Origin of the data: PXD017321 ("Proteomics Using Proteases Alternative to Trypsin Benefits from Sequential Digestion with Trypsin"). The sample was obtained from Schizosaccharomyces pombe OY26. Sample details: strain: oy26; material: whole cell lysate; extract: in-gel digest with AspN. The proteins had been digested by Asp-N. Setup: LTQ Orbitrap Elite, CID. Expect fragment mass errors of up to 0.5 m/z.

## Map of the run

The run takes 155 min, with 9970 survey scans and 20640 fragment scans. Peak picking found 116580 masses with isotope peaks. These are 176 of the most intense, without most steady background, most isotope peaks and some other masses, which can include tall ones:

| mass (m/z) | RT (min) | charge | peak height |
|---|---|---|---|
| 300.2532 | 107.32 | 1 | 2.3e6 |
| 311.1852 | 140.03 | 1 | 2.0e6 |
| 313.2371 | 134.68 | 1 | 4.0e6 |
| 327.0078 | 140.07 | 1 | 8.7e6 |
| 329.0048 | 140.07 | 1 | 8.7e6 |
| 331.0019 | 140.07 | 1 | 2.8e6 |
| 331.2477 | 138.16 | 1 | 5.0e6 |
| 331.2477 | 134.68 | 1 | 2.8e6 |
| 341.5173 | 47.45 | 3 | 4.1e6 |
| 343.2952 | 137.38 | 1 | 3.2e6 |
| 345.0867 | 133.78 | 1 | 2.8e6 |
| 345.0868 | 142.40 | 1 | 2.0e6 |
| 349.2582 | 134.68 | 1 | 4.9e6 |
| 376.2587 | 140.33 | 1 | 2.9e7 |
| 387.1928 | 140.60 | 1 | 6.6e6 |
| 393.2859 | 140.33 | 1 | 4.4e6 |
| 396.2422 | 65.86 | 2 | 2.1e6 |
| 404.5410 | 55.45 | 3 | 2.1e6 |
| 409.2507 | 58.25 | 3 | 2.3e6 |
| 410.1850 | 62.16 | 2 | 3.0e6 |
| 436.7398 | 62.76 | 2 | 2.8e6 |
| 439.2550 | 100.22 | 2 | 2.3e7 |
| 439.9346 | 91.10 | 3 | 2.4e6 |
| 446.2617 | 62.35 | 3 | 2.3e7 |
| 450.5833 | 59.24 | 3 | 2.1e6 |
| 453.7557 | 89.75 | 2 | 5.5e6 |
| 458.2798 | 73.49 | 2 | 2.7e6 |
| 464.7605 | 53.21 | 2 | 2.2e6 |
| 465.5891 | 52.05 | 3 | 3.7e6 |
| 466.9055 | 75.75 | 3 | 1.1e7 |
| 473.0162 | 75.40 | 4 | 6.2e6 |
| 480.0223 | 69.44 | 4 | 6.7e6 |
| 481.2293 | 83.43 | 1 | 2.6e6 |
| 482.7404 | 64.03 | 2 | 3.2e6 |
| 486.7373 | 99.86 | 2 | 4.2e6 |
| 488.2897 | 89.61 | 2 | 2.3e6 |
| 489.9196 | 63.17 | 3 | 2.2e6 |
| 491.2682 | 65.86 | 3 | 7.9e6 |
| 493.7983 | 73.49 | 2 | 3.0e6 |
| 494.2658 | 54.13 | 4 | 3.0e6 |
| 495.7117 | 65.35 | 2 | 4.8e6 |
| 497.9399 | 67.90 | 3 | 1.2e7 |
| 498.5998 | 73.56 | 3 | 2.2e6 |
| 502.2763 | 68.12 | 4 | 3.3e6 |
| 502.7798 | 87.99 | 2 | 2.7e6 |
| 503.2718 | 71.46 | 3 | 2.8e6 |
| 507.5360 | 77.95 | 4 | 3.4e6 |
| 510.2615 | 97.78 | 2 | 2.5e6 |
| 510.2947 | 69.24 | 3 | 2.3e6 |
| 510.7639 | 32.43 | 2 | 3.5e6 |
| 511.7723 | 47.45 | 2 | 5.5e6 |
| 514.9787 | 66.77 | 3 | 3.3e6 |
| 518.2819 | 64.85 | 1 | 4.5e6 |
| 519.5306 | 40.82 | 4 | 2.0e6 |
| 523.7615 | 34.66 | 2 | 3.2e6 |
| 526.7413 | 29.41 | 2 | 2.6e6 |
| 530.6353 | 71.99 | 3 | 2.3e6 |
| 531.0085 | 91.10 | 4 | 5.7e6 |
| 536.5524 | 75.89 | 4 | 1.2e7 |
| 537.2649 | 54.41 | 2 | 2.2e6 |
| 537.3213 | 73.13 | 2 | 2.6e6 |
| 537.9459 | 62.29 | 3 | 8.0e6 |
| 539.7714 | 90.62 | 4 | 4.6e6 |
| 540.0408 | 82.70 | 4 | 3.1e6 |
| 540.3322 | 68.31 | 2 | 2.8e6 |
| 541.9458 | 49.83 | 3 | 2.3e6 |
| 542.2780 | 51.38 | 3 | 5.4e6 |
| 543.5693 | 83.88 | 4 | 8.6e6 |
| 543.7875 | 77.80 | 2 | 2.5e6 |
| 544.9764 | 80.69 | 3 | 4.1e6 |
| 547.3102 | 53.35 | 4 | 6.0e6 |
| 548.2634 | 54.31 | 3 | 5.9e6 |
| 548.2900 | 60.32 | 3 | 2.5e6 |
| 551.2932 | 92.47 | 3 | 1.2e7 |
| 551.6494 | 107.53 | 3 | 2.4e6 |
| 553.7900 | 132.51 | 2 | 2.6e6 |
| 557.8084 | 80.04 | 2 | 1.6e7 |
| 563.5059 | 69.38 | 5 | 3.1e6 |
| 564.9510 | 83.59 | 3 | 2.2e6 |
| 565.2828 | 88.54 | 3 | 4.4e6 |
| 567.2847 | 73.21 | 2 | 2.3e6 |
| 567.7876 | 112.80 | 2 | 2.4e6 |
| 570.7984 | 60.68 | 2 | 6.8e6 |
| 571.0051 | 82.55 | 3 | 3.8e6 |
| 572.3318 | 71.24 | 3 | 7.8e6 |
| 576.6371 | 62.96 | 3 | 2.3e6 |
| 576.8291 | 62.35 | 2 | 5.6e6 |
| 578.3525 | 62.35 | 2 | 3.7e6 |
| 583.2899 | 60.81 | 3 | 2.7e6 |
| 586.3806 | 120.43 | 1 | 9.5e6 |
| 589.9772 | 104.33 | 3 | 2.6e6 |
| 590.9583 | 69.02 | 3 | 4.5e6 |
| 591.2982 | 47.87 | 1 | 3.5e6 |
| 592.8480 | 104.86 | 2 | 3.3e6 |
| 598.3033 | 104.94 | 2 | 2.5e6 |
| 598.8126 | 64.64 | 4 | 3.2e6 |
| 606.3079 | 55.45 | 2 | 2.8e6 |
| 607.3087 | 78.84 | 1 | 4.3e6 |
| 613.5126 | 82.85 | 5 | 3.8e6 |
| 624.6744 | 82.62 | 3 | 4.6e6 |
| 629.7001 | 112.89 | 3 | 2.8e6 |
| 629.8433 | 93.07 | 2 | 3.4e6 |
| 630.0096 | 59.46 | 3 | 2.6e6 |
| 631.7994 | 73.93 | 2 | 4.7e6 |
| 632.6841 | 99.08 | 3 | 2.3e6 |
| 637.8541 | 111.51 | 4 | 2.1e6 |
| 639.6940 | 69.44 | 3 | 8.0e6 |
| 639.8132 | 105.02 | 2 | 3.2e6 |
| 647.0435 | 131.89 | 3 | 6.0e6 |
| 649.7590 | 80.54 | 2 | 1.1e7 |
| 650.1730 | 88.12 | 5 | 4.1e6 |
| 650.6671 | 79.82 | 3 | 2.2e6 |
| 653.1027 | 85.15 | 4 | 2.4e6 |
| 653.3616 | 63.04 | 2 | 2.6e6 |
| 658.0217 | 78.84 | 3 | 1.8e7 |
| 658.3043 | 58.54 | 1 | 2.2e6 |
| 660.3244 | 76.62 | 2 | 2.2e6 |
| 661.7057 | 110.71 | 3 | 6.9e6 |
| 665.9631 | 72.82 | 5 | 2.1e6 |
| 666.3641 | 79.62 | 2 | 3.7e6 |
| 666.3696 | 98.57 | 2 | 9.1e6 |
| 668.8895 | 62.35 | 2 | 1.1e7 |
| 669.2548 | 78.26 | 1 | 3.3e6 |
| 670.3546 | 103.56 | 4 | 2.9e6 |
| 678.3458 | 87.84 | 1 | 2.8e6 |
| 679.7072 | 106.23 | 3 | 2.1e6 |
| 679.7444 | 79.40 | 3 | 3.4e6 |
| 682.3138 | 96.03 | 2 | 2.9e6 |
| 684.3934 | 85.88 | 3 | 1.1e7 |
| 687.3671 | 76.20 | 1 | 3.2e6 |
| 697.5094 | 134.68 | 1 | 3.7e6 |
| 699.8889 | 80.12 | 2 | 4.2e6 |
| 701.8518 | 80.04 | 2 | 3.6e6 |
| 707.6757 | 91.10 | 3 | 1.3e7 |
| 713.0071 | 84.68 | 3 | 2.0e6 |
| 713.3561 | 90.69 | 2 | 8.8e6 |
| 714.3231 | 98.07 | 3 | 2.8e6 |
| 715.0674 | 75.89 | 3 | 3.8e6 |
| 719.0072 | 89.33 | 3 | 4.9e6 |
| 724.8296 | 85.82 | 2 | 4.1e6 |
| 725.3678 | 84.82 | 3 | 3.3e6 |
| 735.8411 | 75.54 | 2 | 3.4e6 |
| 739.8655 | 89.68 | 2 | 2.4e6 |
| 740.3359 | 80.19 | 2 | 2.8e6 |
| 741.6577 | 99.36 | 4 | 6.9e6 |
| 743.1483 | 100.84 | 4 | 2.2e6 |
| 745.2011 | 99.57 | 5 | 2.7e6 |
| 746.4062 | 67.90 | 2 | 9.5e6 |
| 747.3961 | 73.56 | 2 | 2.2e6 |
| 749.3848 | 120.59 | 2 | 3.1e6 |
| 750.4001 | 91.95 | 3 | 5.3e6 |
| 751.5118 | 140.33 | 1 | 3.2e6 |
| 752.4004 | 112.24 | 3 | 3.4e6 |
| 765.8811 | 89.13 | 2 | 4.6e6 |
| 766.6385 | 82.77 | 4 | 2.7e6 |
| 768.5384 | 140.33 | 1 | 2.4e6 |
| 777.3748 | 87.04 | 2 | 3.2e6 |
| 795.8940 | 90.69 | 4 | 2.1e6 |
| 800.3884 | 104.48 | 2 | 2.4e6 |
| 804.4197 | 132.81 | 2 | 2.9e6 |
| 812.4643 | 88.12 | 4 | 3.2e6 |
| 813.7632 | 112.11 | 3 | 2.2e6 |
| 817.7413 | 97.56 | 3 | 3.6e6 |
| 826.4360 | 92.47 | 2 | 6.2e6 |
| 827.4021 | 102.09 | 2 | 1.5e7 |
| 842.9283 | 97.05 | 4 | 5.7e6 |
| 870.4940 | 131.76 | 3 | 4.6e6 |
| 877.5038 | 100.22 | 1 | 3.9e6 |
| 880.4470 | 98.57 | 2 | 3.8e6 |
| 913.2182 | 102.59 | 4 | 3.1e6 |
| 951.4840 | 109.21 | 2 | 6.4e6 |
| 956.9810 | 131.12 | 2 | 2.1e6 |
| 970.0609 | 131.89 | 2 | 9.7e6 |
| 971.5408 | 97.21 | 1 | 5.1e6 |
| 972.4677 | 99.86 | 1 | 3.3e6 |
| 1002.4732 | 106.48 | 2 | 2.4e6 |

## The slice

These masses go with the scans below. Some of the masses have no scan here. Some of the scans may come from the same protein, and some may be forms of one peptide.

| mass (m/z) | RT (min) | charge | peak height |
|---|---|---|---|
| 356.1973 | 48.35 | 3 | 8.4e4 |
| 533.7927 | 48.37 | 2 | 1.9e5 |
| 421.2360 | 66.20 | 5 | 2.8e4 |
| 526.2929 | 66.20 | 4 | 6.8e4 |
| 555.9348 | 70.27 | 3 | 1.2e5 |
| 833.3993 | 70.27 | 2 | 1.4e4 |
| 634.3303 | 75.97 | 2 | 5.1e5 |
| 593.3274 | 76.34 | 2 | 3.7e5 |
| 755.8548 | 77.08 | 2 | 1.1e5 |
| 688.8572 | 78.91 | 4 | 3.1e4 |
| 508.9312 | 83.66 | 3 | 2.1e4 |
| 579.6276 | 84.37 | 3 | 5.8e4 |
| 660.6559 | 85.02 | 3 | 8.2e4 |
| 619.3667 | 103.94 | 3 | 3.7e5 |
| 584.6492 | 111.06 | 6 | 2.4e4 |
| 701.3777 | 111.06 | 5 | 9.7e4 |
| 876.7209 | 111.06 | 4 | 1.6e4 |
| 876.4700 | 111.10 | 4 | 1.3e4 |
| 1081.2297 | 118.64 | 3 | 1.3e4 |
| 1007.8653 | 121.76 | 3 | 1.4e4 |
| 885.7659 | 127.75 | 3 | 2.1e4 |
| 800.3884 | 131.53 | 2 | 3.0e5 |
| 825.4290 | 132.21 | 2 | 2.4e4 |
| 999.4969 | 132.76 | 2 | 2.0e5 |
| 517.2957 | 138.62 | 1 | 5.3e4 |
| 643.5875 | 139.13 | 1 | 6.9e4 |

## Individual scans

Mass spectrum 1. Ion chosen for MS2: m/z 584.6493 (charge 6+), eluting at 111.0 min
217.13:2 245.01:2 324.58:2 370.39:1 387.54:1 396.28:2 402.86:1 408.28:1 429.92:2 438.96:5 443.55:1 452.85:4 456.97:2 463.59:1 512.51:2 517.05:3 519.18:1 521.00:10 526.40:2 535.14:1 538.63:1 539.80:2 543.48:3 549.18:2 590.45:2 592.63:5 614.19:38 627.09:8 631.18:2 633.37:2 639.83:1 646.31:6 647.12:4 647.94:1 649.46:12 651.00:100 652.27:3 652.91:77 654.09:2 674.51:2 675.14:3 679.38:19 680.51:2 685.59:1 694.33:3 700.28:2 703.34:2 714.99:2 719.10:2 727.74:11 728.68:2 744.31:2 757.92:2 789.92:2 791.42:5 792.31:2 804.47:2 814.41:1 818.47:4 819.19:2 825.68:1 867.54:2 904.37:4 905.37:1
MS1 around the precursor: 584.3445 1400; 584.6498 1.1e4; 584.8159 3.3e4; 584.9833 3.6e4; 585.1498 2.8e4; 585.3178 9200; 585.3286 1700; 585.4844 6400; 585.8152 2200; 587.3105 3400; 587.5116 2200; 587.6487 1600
Marked peaks:
a2: 217.13
b2: 245.01
b5-NH3: 614.19
y19 3+: 727.74
b6: 791.42
b6 iso1: 792.31
b7: 904.37
b7 iso1: 905.37
Proposed peptide: DEERTC[+57.0215]IFSGKPNIDILKQIIEVTLSREKA
Certainty: confident, 99%
Source protein: Threonine synthase (thrc, Q42598)

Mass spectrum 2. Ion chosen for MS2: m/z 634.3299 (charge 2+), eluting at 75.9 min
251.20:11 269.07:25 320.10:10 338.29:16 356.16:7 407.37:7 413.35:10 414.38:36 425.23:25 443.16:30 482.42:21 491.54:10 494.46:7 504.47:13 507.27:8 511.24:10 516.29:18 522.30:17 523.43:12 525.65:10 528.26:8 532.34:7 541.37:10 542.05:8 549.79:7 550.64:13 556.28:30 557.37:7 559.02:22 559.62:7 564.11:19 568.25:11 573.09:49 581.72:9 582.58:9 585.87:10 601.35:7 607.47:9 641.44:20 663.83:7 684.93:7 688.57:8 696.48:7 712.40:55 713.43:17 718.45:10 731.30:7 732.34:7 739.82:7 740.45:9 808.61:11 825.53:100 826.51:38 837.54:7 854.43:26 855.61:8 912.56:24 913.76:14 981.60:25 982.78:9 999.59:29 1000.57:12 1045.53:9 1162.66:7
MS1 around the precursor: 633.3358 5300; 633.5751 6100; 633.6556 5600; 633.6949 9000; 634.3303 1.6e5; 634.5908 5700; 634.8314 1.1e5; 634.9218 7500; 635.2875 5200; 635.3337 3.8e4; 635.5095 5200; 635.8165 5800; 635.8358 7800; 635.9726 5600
Marked peaks:
y2: 269.07
y3: 356.16
b4: 414.38
y4-H2O: 425.23
y4: 443.16
b5-NH3: 511.24
b5: 528.26
y5: 556.28
y5 iso1: 557.37
b6: 641.44
b7: 712.40
b7 iso1: 713.43
y7: 740.45
b8: 825.53
b8 iso1: 826.51
y8-NH3: 837.54
y8: 854.43
y8 iso1: 855.61
b9: 912.56
b10-H2O: 981.60
b10-H2O iso1: 982.78
b10: 999.59
b10 iso1: 1000.57
b11: 1162.66
Proposed peptide: DKAVNLALSSYS
Certainty: confident, 99%
Source protein: Threonine synthase (thrc, Q42598)

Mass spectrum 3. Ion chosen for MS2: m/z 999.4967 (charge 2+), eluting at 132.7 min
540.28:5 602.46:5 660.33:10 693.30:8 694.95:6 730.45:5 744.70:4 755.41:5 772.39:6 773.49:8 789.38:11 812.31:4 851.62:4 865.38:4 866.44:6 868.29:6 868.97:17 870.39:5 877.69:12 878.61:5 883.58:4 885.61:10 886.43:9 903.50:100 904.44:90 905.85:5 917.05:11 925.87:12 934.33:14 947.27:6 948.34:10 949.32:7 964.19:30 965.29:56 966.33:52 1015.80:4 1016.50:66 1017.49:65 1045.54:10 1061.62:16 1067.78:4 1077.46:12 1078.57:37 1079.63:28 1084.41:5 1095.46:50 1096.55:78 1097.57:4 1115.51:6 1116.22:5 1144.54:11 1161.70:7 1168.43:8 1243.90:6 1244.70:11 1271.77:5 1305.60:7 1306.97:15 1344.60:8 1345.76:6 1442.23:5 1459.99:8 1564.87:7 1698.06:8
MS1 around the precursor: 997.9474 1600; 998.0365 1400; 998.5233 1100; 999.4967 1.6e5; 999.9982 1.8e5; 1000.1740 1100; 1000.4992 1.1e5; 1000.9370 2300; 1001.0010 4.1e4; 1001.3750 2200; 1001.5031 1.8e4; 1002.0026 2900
Marked peaks:
b4: 540.28
y6: 693.30
b6: 755.41
y7-NH3: 789.38
b7-H2O: 865.38
b7-NH3: 866.44
y8: 903.50
b8-NH3: 965.29
y9: 1016.50
b9-H2O: 1077.46
b9: 1095.46
y10: 1115.51
b11: 1305.60
y12: 1344.60
y12 iso1: 1345.76
b13-NH3: 1564.87
Proposed peptide: DYNFNTQVLPIEFDGLL
Certainty: probable, 90%
Source protein: Threonine synthase (thrc, Q42598)

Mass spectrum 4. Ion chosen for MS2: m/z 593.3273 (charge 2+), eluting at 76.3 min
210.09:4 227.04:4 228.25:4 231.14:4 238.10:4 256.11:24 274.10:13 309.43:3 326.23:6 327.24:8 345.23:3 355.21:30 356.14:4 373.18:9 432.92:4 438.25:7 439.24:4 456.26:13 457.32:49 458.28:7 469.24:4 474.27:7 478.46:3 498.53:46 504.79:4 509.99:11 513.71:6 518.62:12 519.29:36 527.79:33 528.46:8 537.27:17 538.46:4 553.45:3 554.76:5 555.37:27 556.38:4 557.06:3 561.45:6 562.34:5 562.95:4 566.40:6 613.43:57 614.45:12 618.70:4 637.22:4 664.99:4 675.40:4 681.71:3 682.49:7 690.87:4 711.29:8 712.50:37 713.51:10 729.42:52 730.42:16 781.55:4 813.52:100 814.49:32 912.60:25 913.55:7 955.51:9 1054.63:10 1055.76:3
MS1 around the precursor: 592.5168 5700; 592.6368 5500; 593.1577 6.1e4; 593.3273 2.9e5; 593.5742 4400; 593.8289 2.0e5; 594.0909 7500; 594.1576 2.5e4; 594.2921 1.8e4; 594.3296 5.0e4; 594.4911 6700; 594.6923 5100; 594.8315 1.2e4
Marked peaks:
y2: 231.14
b3-H2O: 256.11
b3: 274.10
a4: 345.23
b4-H2O: 355.21
b4-H2O iso1: 356.14
b4: 373.18
b5-H2O: 456.26
y4: 457.32
y4 iso1: 458.28
b5: 474.27
y9-H2O 2+: 498.53
b10 2+: 527.79
b6-H2O: 555.37
b6-H2O iso1: 556.38
y5: 613.43
y5 iso1: 614.45
y6: 712.50
y6 iso1: 713.51
b7: 729.42
b7 iso1: 730.42
y7: 813.52
y7 iso1: 814.49
y8: 912.60
y8 iso1: 913.55
b9: 955.51
b10: 1054.63
b10 iso1: 1055.76
Proposed peptide: DGTVTVRPEVL
Certainty: confident, 99%
Source protein: Threonine synthase (thrc, Q42598)

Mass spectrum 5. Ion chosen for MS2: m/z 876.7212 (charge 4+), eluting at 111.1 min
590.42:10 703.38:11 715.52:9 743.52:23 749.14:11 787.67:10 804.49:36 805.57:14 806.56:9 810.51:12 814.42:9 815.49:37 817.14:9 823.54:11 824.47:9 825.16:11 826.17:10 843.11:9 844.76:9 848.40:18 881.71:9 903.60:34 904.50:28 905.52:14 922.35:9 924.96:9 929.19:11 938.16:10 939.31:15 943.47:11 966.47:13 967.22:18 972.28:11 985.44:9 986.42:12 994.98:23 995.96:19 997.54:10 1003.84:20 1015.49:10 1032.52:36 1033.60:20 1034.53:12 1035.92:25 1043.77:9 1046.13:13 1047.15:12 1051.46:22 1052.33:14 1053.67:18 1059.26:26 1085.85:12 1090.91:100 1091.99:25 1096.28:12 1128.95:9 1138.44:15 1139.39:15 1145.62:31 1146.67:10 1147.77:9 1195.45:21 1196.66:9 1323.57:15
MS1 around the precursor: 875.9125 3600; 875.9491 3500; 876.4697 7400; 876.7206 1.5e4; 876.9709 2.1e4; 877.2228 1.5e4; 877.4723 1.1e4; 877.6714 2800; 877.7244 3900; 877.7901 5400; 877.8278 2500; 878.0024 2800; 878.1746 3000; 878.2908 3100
Marked peaks:
y5: 590.42
y6: 703.38
y7: 804.49
y7 iso1: 805.57
y8: 903.60
b17 2+: 994.98
y9-NH3: 1015.49
y9: 1032.52
y9 iso1: 1033.60
b8: 1051.46
b8 iso1: 1052.33
b18 2+: 1059.26
y19 2+: 1090.91
b9: 1138.44
y10: 1145.62
y10 iso1: 1146.67
b10: 1195.45
b11: 1323.57
Proposed peptide: DEERTC[+57.0215]IFSGKPNIDILKQIIEVTLSREKA selected as M+1
Certainty: confident, 99%
Source protein: Threonine synthase (thrc, Q42598)

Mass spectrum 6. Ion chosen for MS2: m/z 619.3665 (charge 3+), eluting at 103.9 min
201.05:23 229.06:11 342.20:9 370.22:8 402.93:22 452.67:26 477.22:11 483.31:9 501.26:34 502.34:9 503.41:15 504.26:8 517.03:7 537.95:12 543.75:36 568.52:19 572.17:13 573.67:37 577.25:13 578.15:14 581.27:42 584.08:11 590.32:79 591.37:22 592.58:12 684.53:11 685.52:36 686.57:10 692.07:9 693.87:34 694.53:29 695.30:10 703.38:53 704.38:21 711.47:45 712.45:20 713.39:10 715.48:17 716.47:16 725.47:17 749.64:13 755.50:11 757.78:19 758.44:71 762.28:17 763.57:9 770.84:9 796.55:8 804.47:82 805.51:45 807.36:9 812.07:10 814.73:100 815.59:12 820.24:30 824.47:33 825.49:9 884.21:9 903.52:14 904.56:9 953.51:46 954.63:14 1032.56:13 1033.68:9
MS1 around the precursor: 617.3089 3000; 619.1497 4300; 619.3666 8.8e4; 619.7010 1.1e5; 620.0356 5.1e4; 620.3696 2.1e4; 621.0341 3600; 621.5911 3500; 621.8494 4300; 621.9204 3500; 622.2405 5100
Marked peaks:
a2 or y2-NH3: 201.05
b2: 229.06
b3: 342.20
y7 2+: 402.93
b8 2+: 477.22
y4: 503.41
y9 2+: 517.03
y14 3+: 543.75
b10-H2O 2+: 568.52
y10 2+: 573.67
b10 2+: 577.25
y15 3+ or b5-NH3: 581.27
y5: 590.32
y5 iso1: 591.37
y12 2+: 693.87
y6: 703.38
y6 iso1: 704.38
b6: 711.47
b6 iso1: 712.45
b13 2+: 755.50
y13 2+: 758.44
a7: 796.55
y7: 804.47
y7 iso1: 805.51
y14 2+: 814.73
b14 2+: 820.24
b7: 824.47
b7 iso1: 825.49
b15 2+: 884.21
y8: 903.52
y8 iso1: 904.56
b8: 953.51
b8 iso1: 954.63
y9: 1032.56
y9 iso1: 1033.68
Proposed peptide: DILKQIIEVTLSREKA
Certainty: confident, 99%
Source protein: Threonine synthase (thrc, Q42598)

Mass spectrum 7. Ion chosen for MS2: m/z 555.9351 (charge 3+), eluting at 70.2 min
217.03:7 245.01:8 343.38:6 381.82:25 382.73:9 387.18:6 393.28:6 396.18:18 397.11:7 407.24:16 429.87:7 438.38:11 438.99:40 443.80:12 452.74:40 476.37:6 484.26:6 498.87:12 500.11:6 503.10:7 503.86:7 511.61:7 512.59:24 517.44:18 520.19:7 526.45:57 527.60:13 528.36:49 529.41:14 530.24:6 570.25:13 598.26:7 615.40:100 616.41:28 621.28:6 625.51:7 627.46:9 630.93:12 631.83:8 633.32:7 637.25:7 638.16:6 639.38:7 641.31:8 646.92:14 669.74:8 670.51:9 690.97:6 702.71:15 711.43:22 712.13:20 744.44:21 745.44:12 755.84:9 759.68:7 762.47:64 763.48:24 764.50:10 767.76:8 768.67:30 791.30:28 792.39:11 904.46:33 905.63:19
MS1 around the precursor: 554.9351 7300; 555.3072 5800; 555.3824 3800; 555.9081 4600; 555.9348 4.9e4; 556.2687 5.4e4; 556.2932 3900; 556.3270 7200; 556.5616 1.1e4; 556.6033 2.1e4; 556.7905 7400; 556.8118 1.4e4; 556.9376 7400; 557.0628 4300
Compared with scan 1, the neutral mass is about 1837.07 Da lighter. Shared peaks include that scan's b2, b6 and b7.
Marked peaks:
a2: 217.03
b2: 245.01
y3: 343.38
y7 2+: 381.82
b6 2+: 396.18
y8 2+: 438.38
b7-H2O 2+: 443.80
b7 2+: 452.74
b8-H2O 2+: 517.44
b8 2+: 526.45
y5: 528.36
y5 iso1: 529.41
b10 2+: 598.26
y6: 615.40
y6 iso1: 616.41
y11 2+: 646.92
y7-H2O: 744.44
y7-H2O iso1: 745.44
y7: 762.47
y7 iso1: 763.48
b6: 791.30
b6 iso1: 792.39
b7: 904.46
b7 iso1: 905.63
Proposed peptide: DEERTC[+57.0215]IFSGKPNI
Certainty: confident, 99%
Source protein: Threonine synthase (thrc, Q42598)

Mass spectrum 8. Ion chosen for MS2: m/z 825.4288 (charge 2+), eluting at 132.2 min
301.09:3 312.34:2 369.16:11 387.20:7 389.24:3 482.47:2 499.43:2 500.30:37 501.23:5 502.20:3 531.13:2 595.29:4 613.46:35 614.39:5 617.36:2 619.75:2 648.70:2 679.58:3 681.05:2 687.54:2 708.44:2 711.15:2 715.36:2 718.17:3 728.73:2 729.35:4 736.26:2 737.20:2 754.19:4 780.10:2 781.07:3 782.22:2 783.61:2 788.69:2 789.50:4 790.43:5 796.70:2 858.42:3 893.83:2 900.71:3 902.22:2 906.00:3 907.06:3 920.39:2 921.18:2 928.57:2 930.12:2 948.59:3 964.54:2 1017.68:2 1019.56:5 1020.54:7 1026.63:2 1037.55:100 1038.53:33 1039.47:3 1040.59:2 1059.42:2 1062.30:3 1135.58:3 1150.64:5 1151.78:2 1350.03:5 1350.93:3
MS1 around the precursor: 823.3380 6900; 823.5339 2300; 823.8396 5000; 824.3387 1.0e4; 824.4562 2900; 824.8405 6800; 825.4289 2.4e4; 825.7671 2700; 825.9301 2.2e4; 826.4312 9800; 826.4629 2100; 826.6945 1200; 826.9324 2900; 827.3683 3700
Marked peaks:
y3: 301.09
b3-H2O: 312.34
b4-H2O: 369.16
b4: 387.20
b5: 500.30
b5 iso1: 501.23
b6-H2O: 595.29
b6: 613.46
b6 iso1: 614.39
y8: 729.35
b8-H2O: 789.50
b10-NH3: 1017.68
y11-H2O: 1019.56
y11-NH3: 1020.54
y11: 1037.55
y11 iso1: 1038.53
y12: 1150.64
y12 iso1: 1151.78
Proposed peptide: [+42.0106]-SLSGLLPPNLGGNSPNA
Certainty: probable, 90%
Source protein: Mitochondrial import inner membrane translocase subunit tim22 (tim22, P87146)

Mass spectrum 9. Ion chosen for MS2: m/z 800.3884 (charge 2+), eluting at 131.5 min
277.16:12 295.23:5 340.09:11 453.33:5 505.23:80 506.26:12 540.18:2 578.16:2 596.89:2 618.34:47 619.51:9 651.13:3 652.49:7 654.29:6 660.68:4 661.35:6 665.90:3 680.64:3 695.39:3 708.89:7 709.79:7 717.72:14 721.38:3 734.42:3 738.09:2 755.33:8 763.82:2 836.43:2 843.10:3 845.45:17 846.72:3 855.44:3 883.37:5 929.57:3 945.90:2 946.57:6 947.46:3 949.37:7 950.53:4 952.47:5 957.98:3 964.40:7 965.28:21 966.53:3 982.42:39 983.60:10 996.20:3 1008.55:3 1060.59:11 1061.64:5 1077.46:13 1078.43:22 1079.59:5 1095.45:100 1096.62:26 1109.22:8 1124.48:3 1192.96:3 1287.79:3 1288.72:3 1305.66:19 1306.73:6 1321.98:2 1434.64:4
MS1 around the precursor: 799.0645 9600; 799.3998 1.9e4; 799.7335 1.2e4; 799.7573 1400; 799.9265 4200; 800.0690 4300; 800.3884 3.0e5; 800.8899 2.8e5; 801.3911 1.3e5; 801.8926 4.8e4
Relative to scan 3, the neutral mass is about 398.22 Da lighter. Recurring here: that scan's b4, b6, b9 and b11. Shifted by that mass: scan 3's y6 to 295.23 (y2 here), y8 to 505.23 (y4 here), y9 to 618.34 (y5 here), y12 to 946.57 (y8 here).
Marked peaks:
y2-H2O: 277.16
y2: 295.23
y4: 505.23
y4 iso1: 506.26
b4: 540.18
y5: 618.34
y5 iso1: 619.51
b5: 654.29
b6: 755.33
y7: 845.45
a7: 855.44
b7: 883.37
y8-NH3: 929.57
y8: 946.57
y8 iso1: 947.46
b8-H2O: 964.40
b8-NH3: 965.28
b8: 982.42
b8 iso1: 983.60
y9: 1060.59
y9 iso1: 1061.64
b9-H2O: 1077.46
b9-NH3: 1078.43
b9-NH3 iso1: 1079.59
b9: 1095.45
b9 iso1: 1096.62
b11-H2O: 1287.79
b11: 1305.66
b11 iso1: 1306.73
b12: 1434.64
Proposed peptide: DYNFNTQVLPIEF
Certainty: confident, 99%
Source protein: Threonine synthase (thrc, Q42598)

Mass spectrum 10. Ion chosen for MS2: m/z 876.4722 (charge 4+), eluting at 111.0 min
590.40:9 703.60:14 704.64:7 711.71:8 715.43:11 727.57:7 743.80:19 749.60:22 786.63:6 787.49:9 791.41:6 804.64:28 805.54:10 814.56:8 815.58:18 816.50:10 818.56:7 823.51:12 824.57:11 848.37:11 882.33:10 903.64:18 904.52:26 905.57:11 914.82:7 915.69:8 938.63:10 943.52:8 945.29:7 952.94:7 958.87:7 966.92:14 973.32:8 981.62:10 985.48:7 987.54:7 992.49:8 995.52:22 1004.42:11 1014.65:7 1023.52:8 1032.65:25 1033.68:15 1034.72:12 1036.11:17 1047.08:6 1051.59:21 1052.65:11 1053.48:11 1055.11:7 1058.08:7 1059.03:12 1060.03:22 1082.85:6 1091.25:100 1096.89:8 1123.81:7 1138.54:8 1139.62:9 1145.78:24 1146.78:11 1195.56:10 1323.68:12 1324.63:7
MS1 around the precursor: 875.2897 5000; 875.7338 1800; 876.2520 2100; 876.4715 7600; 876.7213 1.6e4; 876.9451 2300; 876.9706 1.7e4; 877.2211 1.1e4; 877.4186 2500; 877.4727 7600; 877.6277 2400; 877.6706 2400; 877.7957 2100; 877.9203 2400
Against scan 6, this peptide measures about 1646.78 Da heavier. Shared peaks include that scan's y5, y6, y7, y8, y9 and y14 2+.
Marked peaks:
y5: 590.40
y6: 703.60
y6 iso1: 704.64
y7-H2O: 786.63
b6: 791.41
y7: 804.64
y7 iso1: 805.54
y14 2+: 814.56
b15 2+: 882.33
y8: 903.64
b7: 904.52
b7 iso1: 905.57
b16 2+: 938.63
y17 2+: 985.48
y9-H2O: 1014.65
y9: 1032.65
y9 iso1: 1033.68
b8: 1051.59
b8 iso1: 1052.65
b9: 1138.54
y10: 1145.78
y10 iso1: 1146.78
b10: 1195.56
b11: 1323.68
b11 iso1: 1324.63
Proposed peptide: DEERTC[+57.0215]IFSGKPNIDILKQIIEVTLSREKA
Certainty: confident, 99%
Source protein: Threonine synthase (thrc, Q42598)

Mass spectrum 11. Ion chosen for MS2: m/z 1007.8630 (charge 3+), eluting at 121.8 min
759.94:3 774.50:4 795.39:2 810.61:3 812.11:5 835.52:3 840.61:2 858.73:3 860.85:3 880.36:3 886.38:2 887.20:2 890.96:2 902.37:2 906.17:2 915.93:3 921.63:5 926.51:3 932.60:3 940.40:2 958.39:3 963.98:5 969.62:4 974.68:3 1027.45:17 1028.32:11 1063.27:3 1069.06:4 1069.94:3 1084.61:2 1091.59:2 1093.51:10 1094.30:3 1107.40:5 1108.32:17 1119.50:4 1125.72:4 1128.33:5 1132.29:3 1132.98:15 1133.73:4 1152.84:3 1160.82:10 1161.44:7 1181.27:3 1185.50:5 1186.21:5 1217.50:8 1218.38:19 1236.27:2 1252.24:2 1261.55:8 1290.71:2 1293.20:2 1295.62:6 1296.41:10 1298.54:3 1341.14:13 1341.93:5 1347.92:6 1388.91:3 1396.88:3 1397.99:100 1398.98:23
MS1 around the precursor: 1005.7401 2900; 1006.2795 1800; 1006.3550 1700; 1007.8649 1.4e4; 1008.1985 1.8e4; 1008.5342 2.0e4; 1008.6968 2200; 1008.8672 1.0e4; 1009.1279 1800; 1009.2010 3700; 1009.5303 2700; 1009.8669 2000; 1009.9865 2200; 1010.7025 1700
Marked peaks: none made
Proposed peptide: not identified

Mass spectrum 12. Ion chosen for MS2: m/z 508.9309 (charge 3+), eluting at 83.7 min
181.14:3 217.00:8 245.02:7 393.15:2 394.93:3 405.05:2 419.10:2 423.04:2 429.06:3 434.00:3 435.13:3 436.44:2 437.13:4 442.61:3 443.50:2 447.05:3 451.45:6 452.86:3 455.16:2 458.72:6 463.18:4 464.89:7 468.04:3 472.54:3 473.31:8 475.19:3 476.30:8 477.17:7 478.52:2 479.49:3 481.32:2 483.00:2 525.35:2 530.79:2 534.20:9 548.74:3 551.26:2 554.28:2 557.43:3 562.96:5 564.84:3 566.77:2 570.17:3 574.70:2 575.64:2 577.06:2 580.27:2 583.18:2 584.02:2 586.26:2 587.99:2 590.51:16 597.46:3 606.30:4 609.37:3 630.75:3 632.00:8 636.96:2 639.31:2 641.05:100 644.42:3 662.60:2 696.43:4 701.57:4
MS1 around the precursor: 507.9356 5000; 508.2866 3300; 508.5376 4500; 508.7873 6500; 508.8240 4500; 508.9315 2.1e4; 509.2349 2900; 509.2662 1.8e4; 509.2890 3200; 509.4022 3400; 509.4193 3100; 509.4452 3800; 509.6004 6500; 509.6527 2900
Marked peaks:
b2: 245.02
y9 2+: 534.20
y10 2+: 590.51
y11-H2O 2+: 632.00
y5: 639.31
y11 2+: 641.05
Proposed peptide: DETIDAIKKIYES
Certainty: probable, 85%
Source protein: Threonine synthase (thrc, Q42598)

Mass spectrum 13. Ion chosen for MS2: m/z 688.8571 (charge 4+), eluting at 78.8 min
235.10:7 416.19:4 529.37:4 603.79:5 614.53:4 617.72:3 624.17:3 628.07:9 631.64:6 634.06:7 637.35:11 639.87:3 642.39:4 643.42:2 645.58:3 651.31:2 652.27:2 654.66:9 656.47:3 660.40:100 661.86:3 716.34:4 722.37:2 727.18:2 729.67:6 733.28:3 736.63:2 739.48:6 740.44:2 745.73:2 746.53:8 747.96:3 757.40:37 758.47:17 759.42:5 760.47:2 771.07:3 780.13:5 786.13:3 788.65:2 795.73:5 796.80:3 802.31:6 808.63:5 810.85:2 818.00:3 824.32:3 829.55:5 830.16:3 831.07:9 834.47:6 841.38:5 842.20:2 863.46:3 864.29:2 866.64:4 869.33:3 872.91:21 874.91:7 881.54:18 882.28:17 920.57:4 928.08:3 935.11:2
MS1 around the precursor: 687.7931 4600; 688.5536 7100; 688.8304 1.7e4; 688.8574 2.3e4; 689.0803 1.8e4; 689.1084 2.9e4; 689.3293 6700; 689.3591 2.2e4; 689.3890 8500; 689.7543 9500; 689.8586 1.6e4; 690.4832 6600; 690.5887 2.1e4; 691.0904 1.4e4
Marked peaks:
b3: 416.19
b4: 529.37
y17-H2O 3+ or y17-NH3 3+: 628.07
b5: 642.39
b12 2+: 660.40
b6: 757.40
b6 iso1: 758.47
y15 2+: 831.07
y16-H2O 2+ or y16-NH3 2+: 872.91
y16 2+: 881.54
Proposed peptide: DHYIIDPHTAVGVETGLRC[+57.0215]LEKTK
Certainty: confident, 99%
Source protein: Threonine synthase (thrc, Q42598)

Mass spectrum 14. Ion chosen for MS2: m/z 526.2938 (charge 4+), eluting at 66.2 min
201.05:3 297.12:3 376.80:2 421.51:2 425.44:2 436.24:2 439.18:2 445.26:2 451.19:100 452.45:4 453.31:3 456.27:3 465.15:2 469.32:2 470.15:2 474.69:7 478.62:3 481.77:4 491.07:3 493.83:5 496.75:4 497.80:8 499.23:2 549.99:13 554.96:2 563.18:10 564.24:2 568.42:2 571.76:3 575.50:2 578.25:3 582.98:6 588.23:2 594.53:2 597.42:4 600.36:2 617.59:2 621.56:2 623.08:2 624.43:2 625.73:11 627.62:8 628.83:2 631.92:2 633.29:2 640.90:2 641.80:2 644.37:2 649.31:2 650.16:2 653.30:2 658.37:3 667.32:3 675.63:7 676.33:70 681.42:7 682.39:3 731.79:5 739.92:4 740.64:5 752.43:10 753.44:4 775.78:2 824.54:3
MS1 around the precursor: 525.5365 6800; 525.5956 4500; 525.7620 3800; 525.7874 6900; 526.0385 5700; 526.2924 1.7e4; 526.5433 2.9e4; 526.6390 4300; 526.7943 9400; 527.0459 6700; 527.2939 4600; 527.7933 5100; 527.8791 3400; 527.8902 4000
Marked peaks:
y12 3+: 451.19
b4: 456.27
y16 3+: 549.99
y10 2+: 563.18
y5: 578.25
y18 3+: 625.73
y11 2+: 627.62
y12 2+: 676.33
b7: 681.42
b7 iso1: 682.39
y14 2+: 739.92
b8: 752.43
b8 iso1: 753.44
Proposed peptide: DIKVPAGAPEGYRIGFRGKA
Certainty: confident, 99%
Source protein: DnaJ-related protein spj1 (spj1, O94625)

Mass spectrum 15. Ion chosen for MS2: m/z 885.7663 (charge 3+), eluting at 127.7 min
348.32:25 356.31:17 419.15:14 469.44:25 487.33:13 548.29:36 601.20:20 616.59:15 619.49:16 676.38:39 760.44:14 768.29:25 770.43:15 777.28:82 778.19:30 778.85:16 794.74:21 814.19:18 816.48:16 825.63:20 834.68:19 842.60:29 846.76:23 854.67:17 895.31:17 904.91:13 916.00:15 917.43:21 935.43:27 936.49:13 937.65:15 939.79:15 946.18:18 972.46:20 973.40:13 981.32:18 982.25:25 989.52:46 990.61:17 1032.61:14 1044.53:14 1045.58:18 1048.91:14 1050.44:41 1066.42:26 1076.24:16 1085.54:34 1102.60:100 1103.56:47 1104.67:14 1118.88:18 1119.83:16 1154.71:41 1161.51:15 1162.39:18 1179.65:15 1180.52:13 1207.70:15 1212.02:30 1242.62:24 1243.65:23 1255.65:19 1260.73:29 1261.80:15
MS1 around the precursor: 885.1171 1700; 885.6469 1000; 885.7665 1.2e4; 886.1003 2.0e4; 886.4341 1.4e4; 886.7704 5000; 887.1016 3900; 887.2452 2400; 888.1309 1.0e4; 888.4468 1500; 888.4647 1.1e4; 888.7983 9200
Marked peaks:
y3: 348.32
y4: 419.15
b4: 487.33
y5: 548.29
y6: 676.38
y7 or y15 2+: 777.28
y9-H2O: 917.43
y9: 935.43
y9 iso1: 936.49
b8: 989.52
b19-H2O 2+: 1045.58
y10: 1050.44
b9: 1102.60
b9 iso1: 1103.56
b21 2+: 1154.71
y11-H2O: 1161.51
y11: 1179.65
y11 iso1: 1180.52
b22 2+: 1212.02
b11: 1260.73
b11 iso1: 1261.80
Proposed peptide: [+42.0106]-MLSIFKNLLGTSEEDGTTQEANSK
Certainty: confident, 98%
Source protein: Uncharacterized heme-binding protein C330.03c (SPCC330.03c, O74875)

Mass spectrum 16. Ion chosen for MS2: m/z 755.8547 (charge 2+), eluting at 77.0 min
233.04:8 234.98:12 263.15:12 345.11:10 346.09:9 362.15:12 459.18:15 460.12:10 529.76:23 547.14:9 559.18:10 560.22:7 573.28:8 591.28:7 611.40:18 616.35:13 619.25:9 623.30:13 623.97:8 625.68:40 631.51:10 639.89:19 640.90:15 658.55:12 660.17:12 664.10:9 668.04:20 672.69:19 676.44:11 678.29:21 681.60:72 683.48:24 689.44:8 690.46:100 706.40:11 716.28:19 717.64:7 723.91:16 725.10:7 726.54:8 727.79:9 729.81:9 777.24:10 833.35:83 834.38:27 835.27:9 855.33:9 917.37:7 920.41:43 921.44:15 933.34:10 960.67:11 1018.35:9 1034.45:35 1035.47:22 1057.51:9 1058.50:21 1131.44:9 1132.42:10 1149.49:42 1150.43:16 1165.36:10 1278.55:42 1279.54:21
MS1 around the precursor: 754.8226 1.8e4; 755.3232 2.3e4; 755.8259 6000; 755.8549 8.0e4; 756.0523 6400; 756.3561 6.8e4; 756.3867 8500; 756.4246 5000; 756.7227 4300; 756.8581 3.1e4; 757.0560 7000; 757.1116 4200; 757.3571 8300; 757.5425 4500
Marked peaks:
y2: 233.04
a2: 234.98
b2: 263.15
y3-NH3 or b3-NH3: 345.11
b3 or y3: 362.15
y4-H2O: 459.18
y5-H2O: 573.28
y5: 591.28
b11 2+: 639.89
y6: 678.29
b12 2+: 690.46
b6-H2O: 716.28
y7: 777.24
b7: 833.35
b7 iso1: 834.38
b8: 920.41
b8 iso1: 921.44
y8: 933.34
b9: 1034.45
b9 iso1: 1035.47
b10-H2O: 1131.44
b10-NH3: 1132.42
y10: 1149.49
y10 iso1: 1150.43
b11: 1278.55
b11 iso1: 1279.54
Proposed peptide: DFVSERVSNDETI
Certainty: confident, 99%
Source protein: Threonine synthase (thrc, Q42598)

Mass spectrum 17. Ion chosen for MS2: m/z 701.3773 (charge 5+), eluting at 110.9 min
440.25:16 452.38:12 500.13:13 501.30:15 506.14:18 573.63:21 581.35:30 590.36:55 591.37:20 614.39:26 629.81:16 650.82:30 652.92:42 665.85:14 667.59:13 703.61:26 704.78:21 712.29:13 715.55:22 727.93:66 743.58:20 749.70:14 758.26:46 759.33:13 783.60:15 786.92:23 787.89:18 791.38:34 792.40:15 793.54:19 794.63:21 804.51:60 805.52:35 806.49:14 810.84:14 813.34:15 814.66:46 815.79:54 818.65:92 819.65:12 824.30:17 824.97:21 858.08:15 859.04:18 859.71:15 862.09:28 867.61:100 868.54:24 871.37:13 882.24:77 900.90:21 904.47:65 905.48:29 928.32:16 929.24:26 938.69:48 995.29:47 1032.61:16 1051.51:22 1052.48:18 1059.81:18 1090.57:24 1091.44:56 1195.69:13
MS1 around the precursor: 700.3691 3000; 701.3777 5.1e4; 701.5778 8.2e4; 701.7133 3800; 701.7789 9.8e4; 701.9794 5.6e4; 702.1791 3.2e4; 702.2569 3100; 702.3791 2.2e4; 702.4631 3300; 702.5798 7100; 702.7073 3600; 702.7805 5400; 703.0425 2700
Same neutral mass as scan 10, at another charge and at about the same time. Shared peaks include that scan's b10, b15 2+, b16 2+, y5, y6, y7, y9 and y14 2+.
Marked peaks:
y8 2+: 452.38
y10 2+: 573.63
y15 3+: 581.35
y5: 590.36
y5 iso1: 591.37
y6: 703.61
y13 2+: 758.26
b6: 791.38
b6 iso1: 792.40
y7: 804.51
y7 iso1: 805.52
y14 2+: 814.66
b22 3+ or y23 3+: 867.61
y15 2+: 871.37
b15 2+: 882.24
b7: 904.47
b7 iso1: 905.48
b16 2+: 938.69
b17 2+: 995.29
y9: 1032.61
b8: 1051.51
b8 iso1: 1052.48
b10: 1195.69
Proposed peptide: DEERTC[+57.0215]IFSGKPNIDILKQIIEVTLSREKA
Certainty: confident, 99%
Source protein: Threonine synthase (thrc, Q42598)

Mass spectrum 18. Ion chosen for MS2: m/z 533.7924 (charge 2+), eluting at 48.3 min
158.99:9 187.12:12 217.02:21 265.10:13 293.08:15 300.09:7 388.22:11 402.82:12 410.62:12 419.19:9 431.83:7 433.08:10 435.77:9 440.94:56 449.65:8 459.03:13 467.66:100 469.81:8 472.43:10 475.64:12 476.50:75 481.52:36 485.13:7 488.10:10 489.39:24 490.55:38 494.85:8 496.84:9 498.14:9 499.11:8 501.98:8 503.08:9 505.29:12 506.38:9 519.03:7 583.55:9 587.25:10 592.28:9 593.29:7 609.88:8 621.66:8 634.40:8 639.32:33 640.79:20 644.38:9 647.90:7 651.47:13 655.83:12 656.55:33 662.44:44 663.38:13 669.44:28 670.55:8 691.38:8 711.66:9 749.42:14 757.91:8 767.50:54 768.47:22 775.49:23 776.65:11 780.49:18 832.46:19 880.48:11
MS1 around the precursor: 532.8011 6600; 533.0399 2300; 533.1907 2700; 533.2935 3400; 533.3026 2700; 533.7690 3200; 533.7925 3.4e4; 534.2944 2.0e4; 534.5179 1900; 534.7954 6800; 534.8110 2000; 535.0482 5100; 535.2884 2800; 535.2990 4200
Marked peaks:
a2: 158.99
b2: 187.12
y2-H2O: 217.02
b3: 300.09
y7-H2O 2+: 431.83
y7 2+: 440.94
y8 2+: 476.50
b8 2+: 481.52
y5: 639.32
b6-H2O: 651.47
b6: 669.44
b6 iso1: 670.55
y6-H2O: 749.42
y6: 767.50
y6 iso1: 768.47
b7: 832.46
y7: 880.48
Proposed peptide: DAIKKIYES
Certainty: confident, 99%
Source protein: Threonine synthase (thrc, Q42598)

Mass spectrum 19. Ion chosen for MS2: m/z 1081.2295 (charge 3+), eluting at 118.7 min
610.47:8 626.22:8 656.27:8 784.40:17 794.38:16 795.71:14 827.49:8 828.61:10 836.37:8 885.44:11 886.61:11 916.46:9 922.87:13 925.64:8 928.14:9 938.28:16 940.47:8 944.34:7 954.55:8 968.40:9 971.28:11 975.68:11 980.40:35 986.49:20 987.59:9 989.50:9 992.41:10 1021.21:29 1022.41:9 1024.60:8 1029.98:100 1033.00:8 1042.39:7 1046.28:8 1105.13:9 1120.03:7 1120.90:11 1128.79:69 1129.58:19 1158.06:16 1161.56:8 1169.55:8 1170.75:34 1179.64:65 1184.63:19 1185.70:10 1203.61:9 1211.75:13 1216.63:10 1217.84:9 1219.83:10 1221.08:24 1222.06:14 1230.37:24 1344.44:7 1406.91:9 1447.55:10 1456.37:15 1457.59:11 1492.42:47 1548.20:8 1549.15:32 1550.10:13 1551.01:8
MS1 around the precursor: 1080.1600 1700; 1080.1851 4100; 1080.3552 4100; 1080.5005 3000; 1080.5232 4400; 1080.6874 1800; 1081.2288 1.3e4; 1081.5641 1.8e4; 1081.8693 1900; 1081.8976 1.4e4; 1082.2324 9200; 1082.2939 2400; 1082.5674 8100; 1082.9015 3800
Marked peaks:
y7: 784.40
b7: 794.38
y8: 885.44
y19-H2O 2+: 940.47
b17 2+: 944.34
b18 2+: 980.40
y9: 986.49
y9 iso1: 987.59
b19 2+: 1029.98
b21 2+: 1128.79
y11: 1184.63
y11 iso1: 1185.70
b10: 1216.63
b26 2+: 1406.91
b27 2+: 1456.37
b29 2+: 1548.20
Proposed peptide: DEHLSLVQFFKNSGIDGAVVVTTPQEVALQ
Certainty: probable, 90%
Source protein: Cytosolic Fe-S cluster assembly factor nbp35 (nbp35, O94442)

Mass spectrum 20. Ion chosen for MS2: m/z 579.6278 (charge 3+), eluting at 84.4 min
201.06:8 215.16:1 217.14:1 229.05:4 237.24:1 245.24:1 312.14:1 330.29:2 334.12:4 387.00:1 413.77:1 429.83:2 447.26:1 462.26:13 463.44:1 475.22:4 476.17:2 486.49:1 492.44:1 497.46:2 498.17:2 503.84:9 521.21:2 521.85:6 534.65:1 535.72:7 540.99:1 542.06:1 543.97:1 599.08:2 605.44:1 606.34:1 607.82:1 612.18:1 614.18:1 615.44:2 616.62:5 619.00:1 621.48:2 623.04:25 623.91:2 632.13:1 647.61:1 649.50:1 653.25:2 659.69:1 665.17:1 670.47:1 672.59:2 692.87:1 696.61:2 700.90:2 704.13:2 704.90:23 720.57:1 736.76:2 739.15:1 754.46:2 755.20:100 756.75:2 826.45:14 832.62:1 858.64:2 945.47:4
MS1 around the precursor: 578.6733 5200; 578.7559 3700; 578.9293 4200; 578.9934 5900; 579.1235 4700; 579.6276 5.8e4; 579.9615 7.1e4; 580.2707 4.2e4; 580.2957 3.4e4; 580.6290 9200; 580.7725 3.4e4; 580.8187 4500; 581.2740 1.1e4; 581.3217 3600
Marked peaks:
a2: 201.06
b2: 229.05
y4: 462.26
y4 iso1: 463.44
y13 3+: 503.84
y11 2+: 623.04
y7-NH3: 754.46
y13 2+: 755.20
y8: 858.64
Proposed peptide: DITYIC[+57.0215]LSTAHPAKF
Certainty: confident, 99%
Source protein: Threonine synthase (thrc, Q42598)

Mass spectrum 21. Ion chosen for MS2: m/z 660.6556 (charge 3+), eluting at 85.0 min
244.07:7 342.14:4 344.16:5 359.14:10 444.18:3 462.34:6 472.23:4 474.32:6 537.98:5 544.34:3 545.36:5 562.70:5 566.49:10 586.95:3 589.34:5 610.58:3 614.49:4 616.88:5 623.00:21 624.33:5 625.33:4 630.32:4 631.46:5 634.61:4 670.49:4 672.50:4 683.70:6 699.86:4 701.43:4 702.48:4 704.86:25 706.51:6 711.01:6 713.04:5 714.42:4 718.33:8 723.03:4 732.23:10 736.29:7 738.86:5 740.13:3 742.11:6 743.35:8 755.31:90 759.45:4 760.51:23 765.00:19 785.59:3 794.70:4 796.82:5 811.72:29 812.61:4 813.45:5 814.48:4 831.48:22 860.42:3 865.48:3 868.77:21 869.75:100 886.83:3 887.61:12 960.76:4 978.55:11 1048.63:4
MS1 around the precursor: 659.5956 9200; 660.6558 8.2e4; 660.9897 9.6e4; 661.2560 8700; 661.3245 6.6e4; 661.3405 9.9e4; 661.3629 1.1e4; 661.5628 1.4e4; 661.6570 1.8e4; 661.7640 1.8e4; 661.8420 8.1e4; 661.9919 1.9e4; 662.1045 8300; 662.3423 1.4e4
Relative to scan 20, the neutral mass is about 243.08 Da heavier. The peaks in common include scan 20's y4, y11 2+ and y13 2+. Shifted by that mass: that scan's b2 to 472.23 (b4 here).
Marked peaks:
b2: 244.07
b3-NH3: 342.14
b3: 359.14
y4: 462.34
b4: 472.23
y10 2+: 566.49
y11 2+: 623.00
y6: 670.49
y12 2+: 704.86
b6-H2O: 718.33
b6: 736.29
y13 2+: 755.31
y14 2+: 811.72
b7-H2O: 831.48
y15 2+: 868.77
Proposed peptide: DQDITYIC[+57.0215]LSTAHPAKF
Certainty: confident, 99%
Source protein: Threonine synthase (thrc, Q42598)

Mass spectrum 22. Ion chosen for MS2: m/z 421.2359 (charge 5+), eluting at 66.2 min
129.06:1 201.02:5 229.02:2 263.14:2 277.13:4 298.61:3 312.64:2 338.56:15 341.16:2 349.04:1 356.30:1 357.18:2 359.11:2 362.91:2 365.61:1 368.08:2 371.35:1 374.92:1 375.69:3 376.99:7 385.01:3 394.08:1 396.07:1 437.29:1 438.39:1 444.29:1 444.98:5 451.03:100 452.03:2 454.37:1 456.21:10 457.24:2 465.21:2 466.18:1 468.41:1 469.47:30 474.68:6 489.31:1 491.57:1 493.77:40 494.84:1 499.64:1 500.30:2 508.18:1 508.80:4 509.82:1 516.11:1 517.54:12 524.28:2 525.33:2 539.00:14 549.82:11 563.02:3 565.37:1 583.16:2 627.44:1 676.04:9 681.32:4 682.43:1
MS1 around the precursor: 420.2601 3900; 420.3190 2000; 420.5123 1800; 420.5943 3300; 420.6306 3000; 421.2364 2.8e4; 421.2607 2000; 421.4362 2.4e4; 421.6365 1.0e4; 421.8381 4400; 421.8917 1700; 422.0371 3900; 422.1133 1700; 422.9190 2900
Same neutral mass as scan 14, in a different charge state and at about the same time. Recurring here: scan 14's b4, b7, y10 2+, y12 2+, y12 3+ and y16 3+.
Marked peaks:
b5 2+: 277.13
b6 2+: 312.64
y10 3+: 375.69
b8 2+: 376.99
y12 3+: 451.03
b4: 456.21
b4 iso1: 457.24
y14 3+: 493.77
y15 3+: 517.54
y16 3+: 549.82
y10 2+: 563.02
y12 2+: 676.04
b7: 681.32
b7 iso1: 682.43
Proposed peptide: DIKVPAGAPEGYRIGFRGKA
Certainty: confident, 99%
Source protein: DnaJ-related protein spj1 (spj1, O94625)

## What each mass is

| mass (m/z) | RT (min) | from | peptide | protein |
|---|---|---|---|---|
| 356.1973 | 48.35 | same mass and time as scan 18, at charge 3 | DAIKKIYES | thrc |
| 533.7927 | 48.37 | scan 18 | DAIKKIYES | thrc |
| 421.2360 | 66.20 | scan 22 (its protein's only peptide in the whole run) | DIKVPAGAPEGYRIGFRGKA | spj1 (rests on one peptide) |
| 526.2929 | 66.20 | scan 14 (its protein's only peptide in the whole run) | DIKVPAGAPEGYRIGFRGKA | spj1 (rests on one peptide) |
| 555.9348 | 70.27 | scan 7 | DEERTC[+57.0215]IFSGKPNI | thrc |
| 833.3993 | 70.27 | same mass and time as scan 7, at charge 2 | DEERTC[+57.0215]IFSGKPNI | thrc |
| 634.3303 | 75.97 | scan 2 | DKAVNLALSSYS | thrc |
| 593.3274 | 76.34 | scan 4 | DGTVTVRPEVL | thrc |
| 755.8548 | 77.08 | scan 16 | DFVSERVSNDETI | thrc |
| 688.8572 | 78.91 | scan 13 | DHYIIDPHTAVGVETGLRC[+57.0215]LEKTK | thrc |
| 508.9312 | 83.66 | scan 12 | DETIDAIKKIYES | thrc |
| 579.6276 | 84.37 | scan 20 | DITYIC[+57.0215]LSTAHPAKF | thrc |
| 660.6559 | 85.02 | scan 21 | DQDITYIC[+57.0215]LSTAHPAKF | thrc |
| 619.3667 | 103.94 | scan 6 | DILKQIIEVTLSREKA | thrc |
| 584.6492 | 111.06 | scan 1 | DEERTC[+57.0215]IFSGKPNIDILKQIIEVTLSREKA | thrc |
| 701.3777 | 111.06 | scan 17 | DEERTC[+57.0215]IFSGKPNIDILKQIIEVTLSREKA | thrc |
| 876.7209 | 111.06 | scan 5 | DEERTC[+57.0215]IFSGKPNIDILKQIIEVTLSREKA selected as M+1 | thrc |
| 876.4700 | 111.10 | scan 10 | DEERTC[+57.0215]IFSGKPNIDILKQIIEVTLSREKA | thrc |
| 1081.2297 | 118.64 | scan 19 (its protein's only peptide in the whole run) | DEHLSLVQFFKNSGIDGAVVVTTPQEVALQ | nbp35 (rests on one peptide) |
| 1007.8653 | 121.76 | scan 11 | no label | - |
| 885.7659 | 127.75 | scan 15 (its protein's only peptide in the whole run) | [+42.0106]-MLSIFKNLLGTSEEDGTTQEANSK | SPCC330.03c (rests on one peptide) |
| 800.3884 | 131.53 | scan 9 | DYNFNTQVLPIEF | thrc |
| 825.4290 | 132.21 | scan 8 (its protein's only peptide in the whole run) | [+42.0106]-SLSGLLPPNLGGNSPNA | tim22 (rests on one peptide) |
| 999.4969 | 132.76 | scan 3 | DYNFNTQVLPIEFDGLL | thrc |
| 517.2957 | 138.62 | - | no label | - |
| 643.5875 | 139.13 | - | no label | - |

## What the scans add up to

- Scans 1, 2, 3, 4, 5, 6, 7, 9, 10, 12, 13, 16, 17, 18, 20 and 21: 13 peptides of Threonine synthase (thrc, Q42598). These scans cover residues 377-387 and 393-514 of its 514 residues.